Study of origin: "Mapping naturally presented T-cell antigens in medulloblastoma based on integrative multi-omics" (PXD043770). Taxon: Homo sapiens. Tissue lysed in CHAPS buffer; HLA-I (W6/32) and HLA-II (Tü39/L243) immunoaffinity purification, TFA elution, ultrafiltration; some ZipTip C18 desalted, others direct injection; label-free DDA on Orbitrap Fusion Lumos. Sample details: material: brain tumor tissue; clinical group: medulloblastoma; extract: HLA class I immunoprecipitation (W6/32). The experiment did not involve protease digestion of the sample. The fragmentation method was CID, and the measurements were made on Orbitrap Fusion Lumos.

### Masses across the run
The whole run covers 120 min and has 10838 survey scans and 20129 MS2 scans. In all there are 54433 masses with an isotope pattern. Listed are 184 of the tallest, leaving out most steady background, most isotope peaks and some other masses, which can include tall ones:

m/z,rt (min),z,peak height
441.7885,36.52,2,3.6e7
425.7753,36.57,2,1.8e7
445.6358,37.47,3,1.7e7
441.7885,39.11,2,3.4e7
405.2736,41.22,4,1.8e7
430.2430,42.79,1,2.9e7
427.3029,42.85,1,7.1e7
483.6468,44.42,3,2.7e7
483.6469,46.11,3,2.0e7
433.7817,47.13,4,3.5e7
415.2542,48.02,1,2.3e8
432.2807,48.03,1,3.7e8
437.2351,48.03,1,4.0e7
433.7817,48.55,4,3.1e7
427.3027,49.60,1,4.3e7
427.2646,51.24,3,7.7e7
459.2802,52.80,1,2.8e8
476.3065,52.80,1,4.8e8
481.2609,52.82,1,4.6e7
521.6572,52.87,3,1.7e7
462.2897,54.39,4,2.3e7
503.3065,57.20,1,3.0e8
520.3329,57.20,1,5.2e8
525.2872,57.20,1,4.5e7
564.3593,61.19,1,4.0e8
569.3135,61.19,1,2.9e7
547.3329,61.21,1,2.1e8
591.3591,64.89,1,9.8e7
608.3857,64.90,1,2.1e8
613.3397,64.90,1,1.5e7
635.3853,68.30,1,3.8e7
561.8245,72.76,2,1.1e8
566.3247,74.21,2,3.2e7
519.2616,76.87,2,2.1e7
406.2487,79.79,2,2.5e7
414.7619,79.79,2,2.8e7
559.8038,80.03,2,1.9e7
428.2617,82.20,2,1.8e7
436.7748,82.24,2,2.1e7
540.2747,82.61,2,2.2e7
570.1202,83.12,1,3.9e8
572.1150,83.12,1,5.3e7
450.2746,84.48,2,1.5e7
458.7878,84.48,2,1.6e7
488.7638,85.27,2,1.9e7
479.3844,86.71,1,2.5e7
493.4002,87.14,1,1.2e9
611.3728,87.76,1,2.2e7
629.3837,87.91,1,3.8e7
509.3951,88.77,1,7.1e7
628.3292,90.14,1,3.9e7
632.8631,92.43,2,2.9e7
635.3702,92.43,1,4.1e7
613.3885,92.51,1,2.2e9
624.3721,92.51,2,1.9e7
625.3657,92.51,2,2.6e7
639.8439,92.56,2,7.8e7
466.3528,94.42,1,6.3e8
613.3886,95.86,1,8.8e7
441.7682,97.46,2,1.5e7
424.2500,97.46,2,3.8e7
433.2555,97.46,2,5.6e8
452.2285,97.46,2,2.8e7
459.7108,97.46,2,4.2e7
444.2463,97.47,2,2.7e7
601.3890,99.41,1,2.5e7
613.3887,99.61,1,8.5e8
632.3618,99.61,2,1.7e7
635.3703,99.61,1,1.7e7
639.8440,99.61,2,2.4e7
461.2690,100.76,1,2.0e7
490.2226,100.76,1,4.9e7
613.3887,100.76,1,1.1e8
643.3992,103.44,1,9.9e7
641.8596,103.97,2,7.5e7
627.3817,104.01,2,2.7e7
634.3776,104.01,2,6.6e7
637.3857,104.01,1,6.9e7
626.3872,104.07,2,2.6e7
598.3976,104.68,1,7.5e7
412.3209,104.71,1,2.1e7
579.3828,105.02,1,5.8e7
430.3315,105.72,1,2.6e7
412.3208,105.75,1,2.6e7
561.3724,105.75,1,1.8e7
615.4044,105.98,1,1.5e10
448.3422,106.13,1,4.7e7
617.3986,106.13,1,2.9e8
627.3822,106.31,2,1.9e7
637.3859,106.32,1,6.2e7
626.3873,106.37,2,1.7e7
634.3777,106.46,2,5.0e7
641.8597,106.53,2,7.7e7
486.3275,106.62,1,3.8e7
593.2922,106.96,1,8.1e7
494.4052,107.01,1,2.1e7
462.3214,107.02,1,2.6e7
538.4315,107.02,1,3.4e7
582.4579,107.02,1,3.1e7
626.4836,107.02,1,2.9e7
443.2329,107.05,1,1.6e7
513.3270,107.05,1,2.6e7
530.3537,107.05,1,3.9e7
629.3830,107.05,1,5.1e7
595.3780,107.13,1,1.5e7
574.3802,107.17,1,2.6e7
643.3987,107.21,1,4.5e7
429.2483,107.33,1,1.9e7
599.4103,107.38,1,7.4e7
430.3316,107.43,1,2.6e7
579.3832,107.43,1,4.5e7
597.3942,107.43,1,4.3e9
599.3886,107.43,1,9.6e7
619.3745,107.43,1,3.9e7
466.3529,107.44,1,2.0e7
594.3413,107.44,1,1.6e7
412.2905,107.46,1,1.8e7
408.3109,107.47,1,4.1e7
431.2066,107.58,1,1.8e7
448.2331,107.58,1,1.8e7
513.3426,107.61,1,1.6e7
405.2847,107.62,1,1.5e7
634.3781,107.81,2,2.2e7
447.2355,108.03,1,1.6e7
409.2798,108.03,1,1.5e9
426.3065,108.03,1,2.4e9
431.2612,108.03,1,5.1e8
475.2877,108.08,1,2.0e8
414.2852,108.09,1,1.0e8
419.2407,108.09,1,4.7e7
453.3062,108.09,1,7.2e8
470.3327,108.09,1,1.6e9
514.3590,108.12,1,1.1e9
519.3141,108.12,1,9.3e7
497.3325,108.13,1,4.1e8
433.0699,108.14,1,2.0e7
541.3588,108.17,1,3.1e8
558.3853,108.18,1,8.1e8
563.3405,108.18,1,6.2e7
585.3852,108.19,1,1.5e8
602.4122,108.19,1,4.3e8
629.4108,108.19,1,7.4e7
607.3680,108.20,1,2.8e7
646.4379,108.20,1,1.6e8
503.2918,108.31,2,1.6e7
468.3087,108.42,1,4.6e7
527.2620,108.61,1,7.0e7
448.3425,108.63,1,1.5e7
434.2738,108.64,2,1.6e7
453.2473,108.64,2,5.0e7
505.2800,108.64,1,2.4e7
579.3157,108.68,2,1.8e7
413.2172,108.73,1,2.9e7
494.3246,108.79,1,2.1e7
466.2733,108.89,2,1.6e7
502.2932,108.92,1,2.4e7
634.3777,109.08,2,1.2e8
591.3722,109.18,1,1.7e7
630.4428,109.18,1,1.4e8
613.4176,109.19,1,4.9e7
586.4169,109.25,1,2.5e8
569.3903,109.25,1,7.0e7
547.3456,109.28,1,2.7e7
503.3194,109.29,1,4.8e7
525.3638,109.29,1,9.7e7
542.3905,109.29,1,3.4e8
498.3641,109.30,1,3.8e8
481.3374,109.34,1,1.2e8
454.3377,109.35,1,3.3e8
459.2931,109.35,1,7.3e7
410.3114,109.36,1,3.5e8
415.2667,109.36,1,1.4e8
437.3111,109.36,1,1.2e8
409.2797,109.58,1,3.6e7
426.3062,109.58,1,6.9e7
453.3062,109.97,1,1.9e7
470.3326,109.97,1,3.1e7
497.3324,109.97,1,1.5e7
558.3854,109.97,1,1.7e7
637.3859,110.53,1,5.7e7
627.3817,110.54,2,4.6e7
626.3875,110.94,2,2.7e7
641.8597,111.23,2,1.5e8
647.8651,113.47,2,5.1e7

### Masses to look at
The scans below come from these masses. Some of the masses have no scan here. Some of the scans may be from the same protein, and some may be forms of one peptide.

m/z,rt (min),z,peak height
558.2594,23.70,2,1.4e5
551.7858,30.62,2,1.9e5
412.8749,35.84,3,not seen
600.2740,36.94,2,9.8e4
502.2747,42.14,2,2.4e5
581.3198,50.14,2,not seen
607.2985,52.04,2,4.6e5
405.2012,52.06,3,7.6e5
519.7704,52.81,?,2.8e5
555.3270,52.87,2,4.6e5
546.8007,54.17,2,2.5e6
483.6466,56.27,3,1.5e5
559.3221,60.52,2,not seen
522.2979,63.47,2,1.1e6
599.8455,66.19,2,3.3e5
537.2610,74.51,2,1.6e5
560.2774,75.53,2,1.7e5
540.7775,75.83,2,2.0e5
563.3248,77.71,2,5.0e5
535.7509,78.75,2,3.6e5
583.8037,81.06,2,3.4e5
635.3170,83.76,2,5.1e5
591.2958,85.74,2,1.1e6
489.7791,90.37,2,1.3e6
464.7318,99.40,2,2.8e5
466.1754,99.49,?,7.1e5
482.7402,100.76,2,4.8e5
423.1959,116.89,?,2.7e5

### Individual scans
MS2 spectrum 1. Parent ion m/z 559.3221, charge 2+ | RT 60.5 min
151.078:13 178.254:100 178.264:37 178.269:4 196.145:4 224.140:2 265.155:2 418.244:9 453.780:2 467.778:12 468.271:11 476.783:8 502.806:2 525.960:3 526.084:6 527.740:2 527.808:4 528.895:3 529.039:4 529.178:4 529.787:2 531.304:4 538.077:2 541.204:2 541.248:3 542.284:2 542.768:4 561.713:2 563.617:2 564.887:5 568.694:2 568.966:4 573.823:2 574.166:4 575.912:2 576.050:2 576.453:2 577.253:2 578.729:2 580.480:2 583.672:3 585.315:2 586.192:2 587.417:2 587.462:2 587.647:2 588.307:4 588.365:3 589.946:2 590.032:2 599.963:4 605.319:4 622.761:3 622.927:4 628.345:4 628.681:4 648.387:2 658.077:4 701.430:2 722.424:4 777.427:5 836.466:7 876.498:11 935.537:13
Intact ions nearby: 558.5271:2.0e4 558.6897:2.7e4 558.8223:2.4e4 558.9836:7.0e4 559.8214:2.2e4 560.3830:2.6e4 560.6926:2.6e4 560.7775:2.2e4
Peak assignments:
- y2, 265.155
- y5, 648.387
- y6, 777.427
- y7, 876.498
- b8²⁺, 476.783
- b2-H2O, 224.140
- b6-NH3, 722.424
- b7-NH3, 836.466
- b7-H2O²⁺, 418.244
- b8-NH3, 935.537
- b8-H2O²⁺, 467.778
- b8-NH3²⁺, 468.271
Match: QLVERINVF
Match probability: 99%
Competing matches: none close

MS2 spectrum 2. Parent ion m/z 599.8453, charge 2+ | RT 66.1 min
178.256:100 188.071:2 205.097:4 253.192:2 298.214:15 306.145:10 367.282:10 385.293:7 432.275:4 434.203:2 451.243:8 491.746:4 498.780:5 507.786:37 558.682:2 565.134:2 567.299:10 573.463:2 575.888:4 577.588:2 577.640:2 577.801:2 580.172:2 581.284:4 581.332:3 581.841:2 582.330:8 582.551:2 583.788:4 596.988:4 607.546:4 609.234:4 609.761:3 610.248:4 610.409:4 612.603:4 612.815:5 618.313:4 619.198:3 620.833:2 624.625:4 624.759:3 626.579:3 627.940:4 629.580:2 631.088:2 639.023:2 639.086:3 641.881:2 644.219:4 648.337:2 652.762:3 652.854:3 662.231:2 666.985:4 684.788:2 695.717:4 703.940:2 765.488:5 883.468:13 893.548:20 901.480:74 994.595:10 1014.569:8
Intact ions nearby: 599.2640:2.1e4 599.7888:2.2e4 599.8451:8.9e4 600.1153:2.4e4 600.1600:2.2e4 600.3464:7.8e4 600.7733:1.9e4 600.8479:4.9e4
Peak assignments:
- y1, 205.097
- y2, 306.145
- y3, 434.203
- y7, 901.480
- y7²⁺, 451.243
- y8, 1014.569
- y8²⁺, 507.786
- b3, 298.214
- b7, 765.488
- b8, 893.548
- b9, 994.595
- y7-H2O, 883.468
- y8-H2O²⁺, 498.780
Match: AILPKELQTW
Match probability: 99%
Competing matches: none close

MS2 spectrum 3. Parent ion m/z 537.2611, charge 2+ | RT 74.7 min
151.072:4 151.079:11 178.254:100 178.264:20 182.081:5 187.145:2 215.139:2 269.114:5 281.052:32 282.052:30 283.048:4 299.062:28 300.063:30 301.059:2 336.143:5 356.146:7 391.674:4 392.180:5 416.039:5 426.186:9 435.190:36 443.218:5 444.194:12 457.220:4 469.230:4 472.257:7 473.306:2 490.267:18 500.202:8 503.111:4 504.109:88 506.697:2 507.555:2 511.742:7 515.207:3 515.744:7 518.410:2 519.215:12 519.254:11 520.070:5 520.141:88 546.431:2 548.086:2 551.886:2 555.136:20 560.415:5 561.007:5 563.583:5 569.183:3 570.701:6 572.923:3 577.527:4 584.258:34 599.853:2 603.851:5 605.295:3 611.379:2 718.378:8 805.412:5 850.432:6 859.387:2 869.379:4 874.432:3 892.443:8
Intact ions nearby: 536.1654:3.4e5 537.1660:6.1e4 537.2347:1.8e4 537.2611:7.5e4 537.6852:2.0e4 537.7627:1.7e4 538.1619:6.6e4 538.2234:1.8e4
Peak assignments:
- y1, 182.081
- y2, 269.114
- y3, 356.146
- y4, 469.230
- y5, 584.258
- y8, 859.387
- b2, 215.139
- b5, 490.267
- b6, 605.295
- b7, 718.378
- b8, 805.412
- b9, 892.443
- b5-H2O, 472.257
- b9-H2O, 874.432
- a2, 187.145
Match: TIAGFDLSSY
Match probability: 90%
Competing matches: none close

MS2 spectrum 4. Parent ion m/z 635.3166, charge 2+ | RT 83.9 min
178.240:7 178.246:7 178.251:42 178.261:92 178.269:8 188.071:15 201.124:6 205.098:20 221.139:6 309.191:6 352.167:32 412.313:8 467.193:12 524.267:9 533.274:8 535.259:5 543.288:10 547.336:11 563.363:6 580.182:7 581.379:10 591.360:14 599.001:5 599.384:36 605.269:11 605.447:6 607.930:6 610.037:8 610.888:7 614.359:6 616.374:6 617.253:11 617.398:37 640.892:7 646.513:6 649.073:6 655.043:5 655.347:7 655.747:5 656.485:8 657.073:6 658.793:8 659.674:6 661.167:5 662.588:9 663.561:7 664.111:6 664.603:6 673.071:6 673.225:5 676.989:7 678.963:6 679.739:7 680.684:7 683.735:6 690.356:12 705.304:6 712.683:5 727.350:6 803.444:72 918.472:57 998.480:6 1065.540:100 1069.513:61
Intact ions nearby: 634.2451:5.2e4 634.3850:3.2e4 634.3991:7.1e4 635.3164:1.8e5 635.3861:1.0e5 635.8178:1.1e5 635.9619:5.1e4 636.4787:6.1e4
Peak assignments:
- y1, 205.098
- y2, 352.167
- y3, 467.193
- y5, 727.350
- y7, 998.480
- y8, 1069.513
- y8²⁺, 535.259
- b2, 201.124
- b5, 543.288
- b6, 690.356
- b7, 803.444
- b8, 918.472
- b9, 1065.540
- b9²⁺, 533.274
- b9-H2O²⁺, 524.267
Match: TVADRFLDFW
Match probability: 99%
Competing matches: none close

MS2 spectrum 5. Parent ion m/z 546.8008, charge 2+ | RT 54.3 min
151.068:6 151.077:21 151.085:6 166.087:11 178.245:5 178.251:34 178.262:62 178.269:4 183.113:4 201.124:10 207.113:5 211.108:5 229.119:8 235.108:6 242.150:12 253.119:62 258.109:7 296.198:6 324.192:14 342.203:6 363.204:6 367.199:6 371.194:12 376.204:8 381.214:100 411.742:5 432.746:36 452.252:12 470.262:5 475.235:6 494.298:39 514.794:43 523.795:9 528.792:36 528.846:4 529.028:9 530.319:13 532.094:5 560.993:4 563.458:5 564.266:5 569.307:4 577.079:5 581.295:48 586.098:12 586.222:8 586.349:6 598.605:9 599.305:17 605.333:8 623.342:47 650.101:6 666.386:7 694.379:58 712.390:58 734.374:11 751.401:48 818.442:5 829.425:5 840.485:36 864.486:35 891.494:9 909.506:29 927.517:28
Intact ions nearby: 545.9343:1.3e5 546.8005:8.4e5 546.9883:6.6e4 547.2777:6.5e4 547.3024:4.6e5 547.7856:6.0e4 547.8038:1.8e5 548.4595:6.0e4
Peak assignments:
- y1, 166.087
- y2, 253.119
- y3, 381.214
- y4, 494.298
- y5, 623.342
- y6, 751.401
- y6²⁺, 376.204
- y7, 864.486
- y7²⁺, 432.746
- b2, 229.119
- b3, 342.203
- b4, 470.262
- b5, 599.305
- b6, 712.390
- b7, 840.485
- b8, 927.517
- y2-H2O, 235.108
- y3-H2O, 363.204
- y5-H2O, 605.333
- y6-NH3, 734.374
- y6-H2O²⁺, 367.199
- b2-H2O, 211.108
- b3-H2O, 324.192
- b4-H2O, 452.252
- b5-H2O, 581.295
- b6-H2O, 694.379
- b7-H2O²⁺, 411.742
- b8-H2O, 909.506
- a2, 201.124
- IQ internal, 242.150
- QE internal, 258.109
- IQE internal, 371.194
Match: EVIQEIKSF
Match probability: 99%
Competing matches: none close

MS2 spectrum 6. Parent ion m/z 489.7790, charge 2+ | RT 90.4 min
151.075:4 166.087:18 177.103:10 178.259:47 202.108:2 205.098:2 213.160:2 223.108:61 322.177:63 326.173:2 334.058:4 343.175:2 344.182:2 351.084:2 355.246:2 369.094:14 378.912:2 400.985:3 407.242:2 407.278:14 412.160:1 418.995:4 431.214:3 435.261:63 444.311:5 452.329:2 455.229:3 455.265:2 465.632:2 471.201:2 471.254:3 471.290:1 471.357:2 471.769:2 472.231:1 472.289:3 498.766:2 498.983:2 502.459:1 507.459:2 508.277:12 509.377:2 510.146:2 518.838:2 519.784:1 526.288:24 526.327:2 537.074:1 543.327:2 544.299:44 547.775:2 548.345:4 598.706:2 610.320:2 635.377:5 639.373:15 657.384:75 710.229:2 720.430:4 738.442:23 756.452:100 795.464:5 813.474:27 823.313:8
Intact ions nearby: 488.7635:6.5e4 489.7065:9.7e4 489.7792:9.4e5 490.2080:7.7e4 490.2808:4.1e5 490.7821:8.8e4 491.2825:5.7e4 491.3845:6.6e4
Peak assignments:
- y1, 166.087
- y2, 223.108
- y3, 322.177
- y4, 435.261
- y5, 548.345
- y6, 635.377
- b3, 344.182
- b4, 431.214
- b5, 544.299
- b6, 657.384
- b7, 756.452
- b8, 813.474
- y2-H2O, 205.098
- b3-H2O, 326.173
- b5-H2O, 526.288
- b6-H2O, 639.373
- b7-H2O, 738.442
- b8-H2O, 795.464
- LV internal, 213.160
Match: ETISLLVGF
Match probability: 99%
Competing matches: none close

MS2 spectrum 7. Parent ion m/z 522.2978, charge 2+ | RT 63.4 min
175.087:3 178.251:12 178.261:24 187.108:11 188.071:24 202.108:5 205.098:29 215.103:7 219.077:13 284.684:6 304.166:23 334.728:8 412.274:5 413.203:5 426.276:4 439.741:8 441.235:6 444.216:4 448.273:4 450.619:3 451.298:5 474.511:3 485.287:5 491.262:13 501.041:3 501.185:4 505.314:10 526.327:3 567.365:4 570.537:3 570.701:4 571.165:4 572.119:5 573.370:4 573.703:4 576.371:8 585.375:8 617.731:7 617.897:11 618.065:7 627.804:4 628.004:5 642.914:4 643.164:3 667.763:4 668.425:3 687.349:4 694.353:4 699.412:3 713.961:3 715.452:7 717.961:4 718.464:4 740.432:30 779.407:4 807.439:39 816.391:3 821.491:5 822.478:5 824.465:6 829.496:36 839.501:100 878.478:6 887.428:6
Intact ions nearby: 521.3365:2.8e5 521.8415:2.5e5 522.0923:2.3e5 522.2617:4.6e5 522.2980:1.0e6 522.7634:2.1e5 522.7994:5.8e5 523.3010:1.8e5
Peak assignments:
- y1, 205.098
- y2, 304.166
- y6, 715.452
- y7, 829.496
- b2, 215.103
- b7, 740.432
- b8, 839.501
- b8-H2O, 821.491
- b8-NH3, 822.478
- a2, 187.108
Match: DVNGKIIVW
Match probability: 99%
Competing matches: none close

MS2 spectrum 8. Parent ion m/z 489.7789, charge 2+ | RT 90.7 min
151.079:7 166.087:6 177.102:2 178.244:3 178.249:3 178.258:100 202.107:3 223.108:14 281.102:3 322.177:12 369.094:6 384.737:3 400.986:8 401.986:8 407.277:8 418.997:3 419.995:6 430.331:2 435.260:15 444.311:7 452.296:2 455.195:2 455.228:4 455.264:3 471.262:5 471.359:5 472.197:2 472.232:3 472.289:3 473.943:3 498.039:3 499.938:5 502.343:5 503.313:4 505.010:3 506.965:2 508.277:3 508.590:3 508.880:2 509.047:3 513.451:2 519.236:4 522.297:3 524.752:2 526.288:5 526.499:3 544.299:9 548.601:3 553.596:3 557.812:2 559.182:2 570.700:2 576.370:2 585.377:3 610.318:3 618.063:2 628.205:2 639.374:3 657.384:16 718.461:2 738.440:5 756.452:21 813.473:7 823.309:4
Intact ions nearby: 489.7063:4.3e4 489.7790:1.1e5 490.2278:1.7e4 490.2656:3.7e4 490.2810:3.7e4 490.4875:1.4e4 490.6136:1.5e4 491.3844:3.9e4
Same precursor as scan 6 and at about the same time. Shared peaks include that scan's b5, b6, b7, b8, y1, y2, y3 and y4.
Peak assignments:
- y1, 166.087
- y2, 223.108
- y3, 322.177
- y4, 435.260
- b5, 544.299
- b6, 657.384
- b7, 756.452
- b8, 813.473
- b5-H2O, 526.288
- b6-H2O, 639.374
- b7-H2O, 738.440
Match: ETISLLVGF
Match probability: 99%
Competing matches: none close

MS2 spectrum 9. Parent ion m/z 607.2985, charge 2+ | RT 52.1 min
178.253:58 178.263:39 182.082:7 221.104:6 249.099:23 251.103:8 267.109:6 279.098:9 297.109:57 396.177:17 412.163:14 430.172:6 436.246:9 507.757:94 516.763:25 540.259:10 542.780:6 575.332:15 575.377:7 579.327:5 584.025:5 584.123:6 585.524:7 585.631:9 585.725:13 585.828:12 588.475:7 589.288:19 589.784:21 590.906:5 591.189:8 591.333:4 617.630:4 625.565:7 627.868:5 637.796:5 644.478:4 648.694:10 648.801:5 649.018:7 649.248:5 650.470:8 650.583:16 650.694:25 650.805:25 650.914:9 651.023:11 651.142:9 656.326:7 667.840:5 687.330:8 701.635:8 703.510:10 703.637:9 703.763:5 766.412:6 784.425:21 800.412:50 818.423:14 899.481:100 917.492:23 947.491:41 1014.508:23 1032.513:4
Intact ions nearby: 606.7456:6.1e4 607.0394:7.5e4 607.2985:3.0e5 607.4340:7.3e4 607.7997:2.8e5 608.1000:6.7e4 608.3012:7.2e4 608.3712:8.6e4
Peak assignments:
- y1, 182.082
- y2, 297.109
- y3, 396.177
- y5, 656.326
- y6, 784.425
- y7, 947.491
- y8²⁺, 542.780
- b2, 267.109
- b3, 430.172
- b6, 818.423
- b7, 917.492
- b8, 1032.513
- b8²⁺, 516.763
- y2-H2O, 279.098
- y6-H2O, 766.412
- b2-H2O, 249.099
- b3-H2O, 412.163
- b4-H2O, 540.259
- b5-H2O, 687.330
- b6-H2O, 800.412
- b7-H2O, 899.481
- b8-H2O, 1014.508
- b8-H2O²⁺, 507.757
Match: EHYKFIVDY
Match probability: 99%
Competing matches: none close

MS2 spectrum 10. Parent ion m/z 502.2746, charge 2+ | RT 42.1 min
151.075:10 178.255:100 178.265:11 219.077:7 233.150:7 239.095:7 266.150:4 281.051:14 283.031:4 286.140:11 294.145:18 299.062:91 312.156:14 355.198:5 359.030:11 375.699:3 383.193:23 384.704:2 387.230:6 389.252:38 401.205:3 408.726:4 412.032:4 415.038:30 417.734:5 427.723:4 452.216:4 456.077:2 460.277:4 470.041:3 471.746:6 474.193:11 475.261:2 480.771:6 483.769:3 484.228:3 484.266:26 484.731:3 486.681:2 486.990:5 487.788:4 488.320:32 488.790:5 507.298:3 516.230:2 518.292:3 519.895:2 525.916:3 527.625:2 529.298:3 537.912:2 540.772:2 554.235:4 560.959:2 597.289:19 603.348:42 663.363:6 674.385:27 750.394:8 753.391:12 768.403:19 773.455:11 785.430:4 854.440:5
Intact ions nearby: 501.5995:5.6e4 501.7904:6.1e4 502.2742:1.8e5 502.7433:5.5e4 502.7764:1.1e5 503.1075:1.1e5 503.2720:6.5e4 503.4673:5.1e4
Peak assignments:
- y2, 233.150
- y3, 389.252
- y4, 488.320
- y5, 603.348
- y6, 674.385
- y7, 773.455
- y7²⁺, 387.230
- b4, 401.205
- b5, 516.230
- b3-H2O, 312.156
- b4-H2O, 383.193
- b6-H2O, 597.289
- b7-H2O, 753.391
- b8-H2O, 854.440
- b8-H2O²⁺, 427.723
- VAD internal, 286.140
Match: ETVADVRTL
Match probability: 99%
Competing matches: none close

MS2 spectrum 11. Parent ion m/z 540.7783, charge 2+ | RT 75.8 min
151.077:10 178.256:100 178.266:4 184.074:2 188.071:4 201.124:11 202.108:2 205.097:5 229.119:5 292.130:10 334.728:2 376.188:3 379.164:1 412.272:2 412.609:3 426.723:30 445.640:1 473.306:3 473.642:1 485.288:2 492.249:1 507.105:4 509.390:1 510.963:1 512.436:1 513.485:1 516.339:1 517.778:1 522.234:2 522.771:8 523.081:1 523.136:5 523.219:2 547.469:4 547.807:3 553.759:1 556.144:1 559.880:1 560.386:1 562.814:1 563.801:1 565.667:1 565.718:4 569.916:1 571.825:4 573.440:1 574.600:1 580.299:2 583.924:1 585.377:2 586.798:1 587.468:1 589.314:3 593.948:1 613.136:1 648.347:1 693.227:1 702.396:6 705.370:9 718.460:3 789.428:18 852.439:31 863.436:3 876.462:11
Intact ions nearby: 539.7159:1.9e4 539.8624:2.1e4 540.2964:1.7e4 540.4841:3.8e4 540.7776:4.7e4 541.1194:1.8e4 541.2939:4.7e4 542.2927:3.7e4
Peak assignments:
- y1, 205.097
- y2, 292.130
- y3, 379.164
- y4, 492.249
- y5, 648.347
- y6, 705.370
- y7, 852.439
- y7²⁺, 426.723
- b2, 229.119
- b3, 376.188
- b5, 589.314
- b6, 702.396
- b7, 789.428
- b8, 876.462
- a2, 201.124
Match: DIFGRLSSW
Match probability: 99%
Competing matches: none close

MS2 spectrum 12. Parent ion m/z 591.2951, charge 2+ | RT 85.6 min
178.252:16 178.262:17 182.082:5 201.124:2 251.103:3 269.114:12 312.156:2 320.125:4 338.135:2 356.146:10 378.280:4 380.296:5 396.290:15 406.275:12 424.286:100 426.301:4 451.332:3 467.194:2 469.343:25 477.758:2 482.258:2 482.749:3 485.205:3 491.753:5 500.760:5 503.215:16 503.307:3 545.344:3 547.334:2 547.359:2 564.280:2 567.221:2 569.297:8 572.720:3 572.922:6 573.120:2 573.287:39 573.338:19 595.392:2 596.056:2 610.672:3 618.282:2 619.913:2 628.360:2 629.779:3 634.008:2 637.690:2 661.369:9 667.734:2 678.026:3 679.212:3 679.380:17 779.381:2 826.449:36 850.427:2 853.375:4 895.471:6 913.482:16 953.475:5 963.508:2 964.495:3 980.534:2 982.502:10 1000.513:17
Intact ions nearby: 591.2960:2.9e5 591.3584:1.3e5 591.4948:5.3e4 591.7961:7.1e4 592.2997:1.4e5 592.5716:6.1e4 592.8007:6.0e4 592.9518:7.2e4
Peak assignments:
- y1, 182.082
- y2, 269.114
- y3, 356.146
- y4, 503.215
- y8, 953.475
- b6, 679.380
- b7, 826.449
- b8, 913.482
- b9, 1000.513
- b9²⁺, 500.760
- y2-H2O, 251.103
- y3-H2O, 338.135
- y4-H2O, 485.205
- b6-H2O, 661.369
- b8-H2O, 895.471
- b9-H2O, 982.502
- b9-H2O²⁺, 491.753
- a2, 201.124
Match: DILHSIFSSY
Match probability: 99%
Competing matches: none close

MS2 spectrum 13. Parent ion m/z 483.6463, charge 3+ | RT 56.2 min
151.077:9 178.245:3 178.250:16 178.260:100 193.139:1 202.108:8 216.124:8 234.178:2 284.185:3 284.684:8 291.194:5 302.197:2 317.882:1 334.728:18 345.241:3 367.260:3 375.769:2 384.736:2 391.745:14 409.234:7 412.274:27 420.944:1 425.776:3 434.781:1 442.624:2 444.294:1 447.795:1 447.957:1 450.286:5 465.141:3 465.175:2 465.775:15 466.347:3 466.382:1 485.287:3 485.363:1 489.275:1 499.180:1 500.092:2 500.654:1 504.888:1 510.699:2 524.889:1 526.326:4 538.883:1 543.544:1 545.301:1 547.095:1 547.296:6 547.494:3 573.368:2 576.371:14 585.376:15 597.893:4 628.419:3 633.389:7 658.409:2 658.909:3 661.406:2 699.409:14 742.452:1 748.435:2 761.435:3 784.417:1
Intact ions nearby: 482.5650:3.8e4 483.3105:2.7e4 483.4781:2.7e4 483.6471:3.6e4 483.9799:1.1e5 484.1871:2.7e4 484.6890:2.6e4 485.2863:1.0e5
Peak assignments: none
Match: unidentified

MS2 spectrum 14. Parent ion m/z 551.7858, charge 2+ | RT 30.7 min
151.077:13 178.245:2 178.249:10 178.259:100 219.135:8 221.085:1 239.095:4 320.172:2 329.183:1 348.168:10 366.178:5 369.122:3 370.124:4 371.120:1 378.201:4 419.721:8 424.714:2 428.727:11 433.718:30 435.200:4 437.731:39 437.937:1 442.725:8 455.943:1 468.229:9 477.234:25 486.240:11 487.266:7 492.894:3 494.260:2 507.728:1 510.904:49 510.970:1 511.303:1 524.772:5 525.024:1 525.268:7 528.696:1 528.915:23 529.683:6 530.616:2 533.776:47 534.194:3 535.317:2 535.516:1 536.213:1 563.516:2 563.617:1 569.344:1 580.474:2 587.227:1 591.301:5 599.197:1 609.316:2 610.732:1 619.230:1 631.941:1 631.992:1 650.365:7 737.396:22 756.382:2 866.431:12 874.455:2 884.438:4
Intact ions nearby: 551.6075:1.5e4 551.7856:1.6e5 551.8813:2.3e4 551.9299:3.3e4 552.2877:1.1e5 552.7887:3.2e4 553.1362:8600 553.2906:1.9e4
Peak assignments:
- y2, 219.135
- y4, 494.260
- y5, 650.365
- y6, 737.396
- y7, 874.455
- y7²⁺, 437.731
- y8²⁺, 487.266
- b3, 366.178
- b5, 609.316
- b6, 756.382
- b7, 884.438
- b7²⁺, 442.725
- b8²⁺, 486.240
- y3-H2O, 329.183
- y4-NH3, 477.234
- y7-H2O²⁺, 428.727
- b3-H2O, 348.168
- b4-H2O, 435.200
- b5-H2O, 591.301
- b7-H2O, 866.431
- b7-H2O²⁺, 433.718
Match: EVHSRFQSL
Match probability: 99%
Competing matches: none close

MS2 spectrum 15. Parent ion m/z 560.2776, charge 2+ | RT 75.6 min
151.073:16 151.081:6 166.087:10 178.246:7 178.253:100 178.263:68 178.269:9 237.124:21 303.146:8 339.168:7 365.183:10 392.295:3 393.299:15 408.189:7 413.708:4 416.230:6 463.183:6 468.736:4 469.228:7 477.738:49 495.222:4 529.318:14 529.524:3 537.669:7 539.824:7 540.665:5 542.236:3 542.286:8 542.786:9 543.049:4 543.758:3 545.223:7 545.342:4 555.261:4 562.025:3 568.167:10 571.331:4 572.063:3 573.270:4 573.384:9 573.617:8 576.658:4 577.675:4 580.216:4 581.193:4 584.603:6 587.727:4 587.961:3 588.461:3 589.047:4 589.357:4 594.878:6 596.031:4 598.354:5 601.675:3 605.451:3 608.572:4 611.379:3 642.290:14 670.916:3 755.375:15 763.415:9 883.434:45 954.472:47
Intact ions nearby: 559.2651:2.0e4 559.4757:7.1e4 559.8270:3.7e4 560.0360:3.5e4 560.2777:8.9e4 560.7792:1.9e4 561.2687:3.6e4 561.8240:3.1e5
Peak assignments:
- y1, 166.087
- y2, 237.124
- y3, 365.183
- b4, 495.222
- b5, 642.290
- b6, 755.375
- b7, 883.434
- b8, 954.472
- b8²⁺, 477.738
- b8-H2O²⁺, 468.736
- b8-NH3²⁺, 469.228
Match: DHELFLQAF
Match probability: 99%
Competing matches: none close

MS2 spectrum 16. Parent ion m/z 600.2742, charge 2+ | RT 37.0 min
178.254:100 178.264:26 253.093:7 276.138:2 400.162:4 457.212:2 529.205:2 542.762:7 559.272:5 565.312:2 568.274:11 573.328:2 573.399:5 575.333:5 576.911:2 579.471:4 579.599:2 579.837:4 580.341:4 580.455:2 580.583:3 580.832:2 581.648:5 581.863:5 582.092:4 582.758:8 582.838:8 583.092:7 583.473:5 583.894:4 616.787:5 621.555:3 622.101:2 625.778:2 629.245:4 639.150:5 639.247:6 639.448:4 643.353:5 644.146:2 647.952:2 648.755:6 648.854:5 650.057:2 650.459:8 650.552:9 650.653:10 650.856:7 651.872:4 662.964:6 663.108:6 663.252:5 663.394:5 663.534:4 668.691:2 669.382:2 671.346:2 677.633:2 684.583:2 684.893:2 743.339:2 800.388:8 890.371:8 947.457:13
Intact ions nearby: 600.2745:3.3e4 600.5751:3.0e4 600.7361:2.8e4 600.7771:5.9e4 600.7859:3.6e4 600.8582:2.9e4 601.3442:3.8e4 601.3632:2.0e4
Peak assignments:
- y3, 457.212
- y5, 671.346
- y6, 800.388
- y7, 947.457
- y8²⁺, 542.762
- b2, 253.093
- b3, 400.162
- b4, 529.205
- b6, 743.339
- b7, 890.371
- prec-CH4SO²⁺, 568.274
Match: DHFETIM[Oxidation]KY
Match probability: 90%
Competing matches: none close

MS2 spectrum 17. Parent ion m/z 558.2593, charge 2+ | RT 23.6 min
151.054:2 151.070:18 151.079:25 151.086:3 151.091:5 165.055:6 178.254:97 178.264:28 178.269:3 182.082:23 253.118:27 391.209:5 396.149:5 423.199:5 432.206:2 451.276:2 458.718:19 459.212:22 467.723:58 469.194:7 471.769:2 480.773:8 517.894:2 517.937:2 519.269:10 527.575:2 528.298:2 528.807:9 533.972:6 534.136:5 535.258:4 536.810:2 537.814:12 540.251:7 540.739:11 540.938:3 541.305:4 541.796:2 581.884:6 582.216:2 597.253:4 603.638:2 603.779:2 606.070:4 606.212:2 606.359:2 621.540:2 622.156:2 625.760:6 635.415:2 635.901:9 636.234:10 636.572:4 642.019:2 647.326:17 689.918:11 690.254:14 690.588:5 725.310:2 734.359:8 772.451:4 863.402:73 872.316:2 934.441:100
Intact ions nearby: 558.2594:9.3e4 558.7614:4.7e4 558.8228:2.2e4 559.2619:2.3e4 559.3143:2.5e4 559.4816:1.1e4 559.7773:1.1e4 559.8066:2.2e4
Peak assignments:
- y1, 182.082
- y2, 253.118
- y4, 469.194
- y5, 597.253
- y6, 725.310
- b3, 391.209
- b4, 519.269
- b5, 647.326
- b6, 734.359
- b7, 863.402
- b7²⁺, 432.206
- b8, 934.441
- b8²⁺, 467.723
- b7-H2O²⁺, 423.199
- b8-H2O²⁺, 458.718
- b8-NH3²⁺, 459.212
Match: RAYQQSEAY
Match probability: 99%
Competing matches: none close

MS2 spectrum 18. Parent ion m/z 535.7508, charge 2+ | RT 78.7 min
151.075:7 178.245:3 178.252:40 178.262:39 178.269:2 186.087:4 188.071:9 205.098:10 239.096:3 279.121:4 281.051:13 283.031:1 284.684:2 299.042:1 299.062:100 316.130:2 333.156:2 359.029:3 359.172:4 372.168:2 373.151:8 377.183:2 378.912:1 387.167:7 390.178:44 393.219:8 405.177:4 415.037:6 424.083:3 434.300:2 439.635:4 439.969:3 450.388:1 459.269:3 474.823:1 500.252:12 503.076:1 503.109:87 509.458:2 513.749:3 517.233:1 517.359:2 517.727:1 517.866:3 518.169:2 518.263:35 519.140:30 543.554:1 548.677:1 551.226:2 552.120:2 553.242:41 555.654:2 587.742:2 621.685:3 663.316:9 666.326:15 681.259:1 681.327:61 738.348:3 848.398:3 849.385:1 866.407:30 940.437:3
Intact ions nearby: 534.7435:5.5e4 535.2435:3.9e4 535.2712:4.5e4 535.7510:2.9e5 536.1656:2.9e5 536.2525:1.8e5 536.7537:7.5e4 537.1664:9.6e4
Peak assignments:
- y1, 205.098
- y2, 333.156
- y3, 390.178
- y4, 553.242
- y5, 666.326
- b4, 405.177
- b5, 518.263
- b6, 681.327
- b7, 738.348
- b8, 866.407
- y2-NH3, 316.130
- y3-H2O, 372.168
- y3-NH3, 373.151
- b4-H2O, 387.167
- b5-H2O, 500.252
- b6-H2O, 663.316
- b8-H2O, 848.398
- b8-NH3, 849.385
- a4, 377.183
- GQ internal, 186.087
Match: EAGFLYGQW
Match probability: 99%
Competing matches: none close

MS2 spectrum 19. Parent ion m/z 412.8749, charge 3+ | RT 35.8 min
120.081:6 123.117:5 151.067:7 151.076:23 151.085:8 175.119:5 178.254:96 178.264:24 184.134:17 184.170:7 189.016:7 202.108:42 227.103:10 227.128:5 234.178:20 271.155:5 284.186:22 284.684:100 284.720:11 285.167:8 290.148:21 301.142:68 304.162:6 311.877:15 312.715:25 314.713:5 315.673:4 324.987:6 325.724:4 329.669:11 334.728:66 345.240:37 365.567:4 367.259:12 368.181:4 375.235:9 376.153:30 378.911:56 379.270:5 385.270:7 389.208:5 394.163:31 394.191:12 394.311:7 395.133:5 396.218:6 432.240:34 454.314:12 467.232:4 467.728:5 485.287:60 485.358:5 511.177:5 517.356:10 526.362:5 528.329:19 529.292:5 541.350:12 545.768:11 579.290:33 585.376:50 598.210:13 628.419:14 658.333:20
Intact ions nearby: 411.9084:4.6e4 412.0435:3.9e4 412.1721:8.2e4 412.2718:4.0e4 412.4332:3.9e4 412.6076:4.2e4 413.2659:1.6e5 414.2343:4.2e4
Peak assignments:
- y1, 175.119
- y2, 304.162
- y4, 579.290
- y4²⁺, 290.148
- b2, 285.167
- b3, 432.240
- b4, 529.292
- b5, 658.333
- b5²⁺, 329.669
- b7²⁺, 467.232
- y7-H2O²⁺, 467.728
- Imm-F, 120.081
Match: RQFPEFQER
Match probability: 90%
Competing matches: none close

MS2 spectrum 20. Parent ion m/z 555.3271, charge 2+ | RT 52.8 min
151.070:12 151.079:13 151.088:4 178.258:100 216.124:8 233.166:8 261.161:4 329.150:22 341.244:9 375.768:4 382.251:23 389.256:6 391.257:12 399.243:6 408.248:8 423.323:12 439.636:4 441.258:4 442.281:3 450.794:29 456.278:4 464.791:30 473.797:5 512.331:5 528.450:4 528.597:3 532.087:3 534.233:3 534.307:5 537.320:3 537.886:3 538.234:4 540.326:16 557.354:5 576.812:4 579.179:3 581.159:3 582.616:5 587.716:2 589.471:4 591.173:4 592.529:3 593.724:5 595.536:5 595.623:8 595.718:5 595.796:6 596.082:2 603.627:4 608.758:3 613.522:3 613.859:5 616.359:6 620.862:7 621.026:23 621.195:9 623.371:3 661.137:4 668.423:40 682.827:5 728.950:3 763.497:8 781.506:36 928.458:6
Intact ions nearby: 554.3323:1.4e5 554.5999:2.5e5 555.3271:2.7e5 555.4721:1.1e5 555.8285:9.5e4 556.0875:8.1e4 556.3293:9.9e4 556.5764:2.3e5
Peak assignments:
- y2, 329.150
- b4, 441.258
- b5, 540.326
- b6, 668.423
- b7, 781.506
- b7²⁺, 391.257
- b8²⁺, 464.791
- b7-H2O, 763.497
- b7-H2O²⁺, 382.251
- b8-NH3²⁺, 456.278
- a5, 512.331
- KLF internal, 389.256
Match: GRLNVKLFY
Match probability: 95%
Competing matches: GNRLKVLFY, probability 5%

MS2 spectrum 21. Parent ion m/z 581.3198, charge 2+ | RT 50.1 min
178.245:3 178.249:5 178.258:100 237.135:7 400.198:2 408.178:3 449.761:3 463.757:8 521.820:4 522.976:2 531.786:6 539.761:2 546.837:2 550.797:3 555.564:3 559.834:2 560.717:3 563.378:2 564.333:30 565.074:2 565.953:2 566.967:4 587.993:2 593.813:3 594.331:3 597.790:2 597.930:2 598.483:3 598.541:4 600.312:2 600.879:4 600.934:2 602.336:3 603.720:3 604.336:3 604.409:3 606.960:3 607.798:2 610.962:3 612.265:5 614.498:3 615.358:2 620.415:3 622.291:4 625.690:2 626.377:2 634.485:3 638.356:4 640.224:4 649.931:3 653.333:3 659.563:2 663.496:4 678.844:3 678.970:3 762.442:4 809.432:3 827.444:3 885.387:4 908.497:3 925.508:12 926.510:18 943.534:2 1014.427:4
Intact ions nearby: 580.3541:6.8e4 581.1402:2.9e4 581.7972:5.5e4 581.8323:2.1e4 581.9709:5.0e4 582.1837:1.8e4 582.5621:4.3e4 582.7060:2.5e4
Peak assignments:
- y3, 408.178
- y6, 762.442
- y7, 925.508
- y8²⁺, 531.786
- b2, 237.135
- b3, 400.198
Match: VHYLKLPEY
Match probability: 90%
Competing matches: none close

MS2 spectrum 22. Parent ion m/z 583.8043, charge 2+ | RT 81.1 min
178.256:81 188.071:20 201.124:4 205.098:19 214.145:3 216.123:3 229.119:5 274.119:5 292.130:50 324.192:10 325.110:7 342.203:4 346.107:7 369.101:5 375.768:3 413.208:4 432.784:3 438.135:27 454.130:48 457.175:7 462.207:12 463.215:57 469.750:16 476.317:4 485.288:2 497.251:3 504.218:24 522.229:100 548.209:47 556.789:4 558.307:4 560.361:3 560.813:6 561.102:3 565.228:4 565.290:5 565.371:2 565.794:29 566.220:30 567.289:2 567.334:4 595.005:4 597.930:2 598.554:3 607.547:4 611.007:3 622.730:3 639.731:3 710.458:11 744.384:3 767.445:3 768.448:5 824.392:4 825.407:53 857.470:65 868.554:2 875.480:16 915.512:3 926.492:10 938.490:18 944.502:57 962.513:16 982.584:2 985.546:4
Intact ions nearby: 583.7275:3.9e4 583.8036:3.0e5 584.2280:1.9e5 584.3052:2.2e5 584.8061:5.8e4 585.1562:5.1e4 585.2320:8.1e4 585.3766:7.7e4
Peak assignments:
- y1, 205.098
- y2, 292.130
- y6, 825.407
- y6²⁺, 413.208
- y7, 938.490
- y7²⁺, 469.750
- b2, 229.119
- b3, 342.203
- b7, 875.480
- b8, 962.513
- y2-H2O, 274.119
- b3-H2O, 324.192
- b5-H2O, 558.307
- b6-H2O, 744.384
- b7-H2O, 857.470
- b8-H2O, 944.502
- a2, 201.124
Match: EVLPHWLSW
Match probability: 98%
Competing matches: none close

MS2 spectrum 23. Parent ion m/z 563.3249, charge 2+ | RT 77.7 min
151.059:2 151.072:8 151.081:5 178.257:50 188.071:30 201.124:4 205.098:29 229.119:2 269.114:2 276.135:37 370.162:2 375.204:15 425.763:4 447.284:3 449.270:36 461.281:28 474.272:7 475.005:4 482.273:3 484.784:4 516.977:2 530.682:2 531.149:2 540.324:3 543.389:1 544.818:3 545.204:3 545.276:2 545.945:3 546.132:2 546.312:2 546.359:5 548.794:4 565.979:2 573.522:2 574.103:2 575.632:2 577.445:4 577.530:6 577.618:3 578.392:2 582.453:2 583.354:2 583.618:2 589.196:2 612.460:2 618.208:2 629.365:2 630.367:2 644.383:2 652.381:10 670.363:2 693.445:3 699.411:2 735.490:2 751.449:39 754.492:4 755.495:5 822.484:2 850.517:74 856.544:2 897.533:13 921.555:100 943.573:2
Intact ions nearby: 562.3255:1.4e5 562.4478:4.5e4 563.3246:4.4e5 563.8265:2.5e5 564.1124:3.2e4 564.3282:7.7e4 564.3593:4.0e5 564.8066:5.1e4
Peak assignments:
- y1, 205.098
- y2, 276.135
- y3, 375.204
- y4, 474.272
- y6, 644.383
- y8, 897.533
- y8²⁺, 449.270
- b2, 229.119
- b4, 482.273
- b6, 652.381
- b7, 751.449
- b8, 850.517
- b8²⁺, 425.763
- b9, 921.555
- b9²⁺, 461.281
- a2, 201.124
Match: DLPRGLVVAW
Match probability: 99%
Competing matches: none close

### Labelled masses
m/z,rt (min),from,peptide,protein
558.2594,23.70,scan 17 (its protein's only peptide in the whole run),RAYQQSEAY,HMG20B (rests on one peptide)
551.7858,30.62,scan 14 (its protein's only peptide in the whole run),EVHSRFQSL,SERPINB1 (rests on one peptide)
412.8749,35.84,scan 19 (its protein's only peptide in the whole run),RQFPEFQER,NOL4L (rests on one peptide)
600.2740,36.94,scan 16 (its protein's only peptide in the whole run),DHFETIM[Oxidation]KY,EPRS1 (rests on one peptide)
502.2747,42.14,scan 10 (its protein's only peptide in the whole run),ETVADVRTL,MLH1 (rests on one peptide)
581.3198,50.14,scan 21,VHYLKLPEY,HECTD1
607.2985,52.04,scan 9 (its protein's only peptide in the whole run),EHYKFIVDY,KIFBP (rests on one peptide)
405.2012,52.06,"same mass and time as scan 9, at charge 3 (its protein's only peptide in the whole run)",EHYKFIVDY,KIFBP (rests on one peptide)
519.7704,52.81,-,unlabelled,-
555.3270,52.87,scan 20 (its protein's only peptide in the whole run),GRLNVKLFY,TC2N (rests on one peptide)
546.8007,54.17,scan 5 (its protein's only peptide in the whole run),EVIQEIKSF,RO60 (rests on one peptide)
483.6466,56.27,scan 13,unlabelled,-
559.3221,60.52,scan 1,QLVERINVF,HECTD1
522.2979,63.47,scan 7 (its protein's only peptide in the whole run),DVNGKIIVW,WDR11 (rests on one peptide)
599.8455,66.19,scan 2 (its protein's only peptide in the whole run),AILPKELQTW,ZNF24 (rests on one peptide)
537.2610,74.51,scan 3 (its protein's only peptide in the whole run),TIAGFDLSSY,TPST2 (rests on one peptide)
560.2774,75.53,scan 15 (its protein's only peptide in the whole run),DHELFLQAF,SUZ12 (rests on one peptide)
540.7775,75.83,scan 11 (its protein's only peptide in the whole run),DIFGRLSSW,TSC1 (rests on one peptide)
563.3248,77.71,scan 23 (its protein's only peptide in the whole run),DLPRGLVVAW,ITGA11 (rests on one peptide)
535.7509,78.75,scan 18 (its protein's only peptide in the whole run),EAGFLYGQW,GJA4 (rests on one peptide)
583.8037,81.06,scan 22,EVLPHWLSW,IPO5 (or a close relative)
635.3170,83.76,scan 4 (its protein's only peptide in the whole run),TVADRFLDFW,NPLOC4 (rests on one peptide)
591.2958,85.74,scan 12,DILHSIFSSY,IPO5
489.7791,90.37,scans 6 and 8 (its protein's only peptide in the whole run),ETISLLVGF,DMWD (rests on one peptide)
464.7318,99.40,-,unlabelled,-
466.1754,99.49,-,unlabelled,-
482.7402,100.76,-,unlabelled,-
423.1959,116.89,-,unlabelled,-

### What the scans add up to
- Scans 1 and 21: 2 peptides of E3 ubiquitin-protein ligase HECTD1 (HECTD1, Q9ULT8). These scans cover residues 938-946 and 2580-2588 of its 2610 residues.
- Scans 12 and 22: 2 peptides of Importin-5 (IPO5, O00410). These scans cover residues 844-853 and 991-999 of its 1097 residues. 1 of the peptides could also come from a close relative.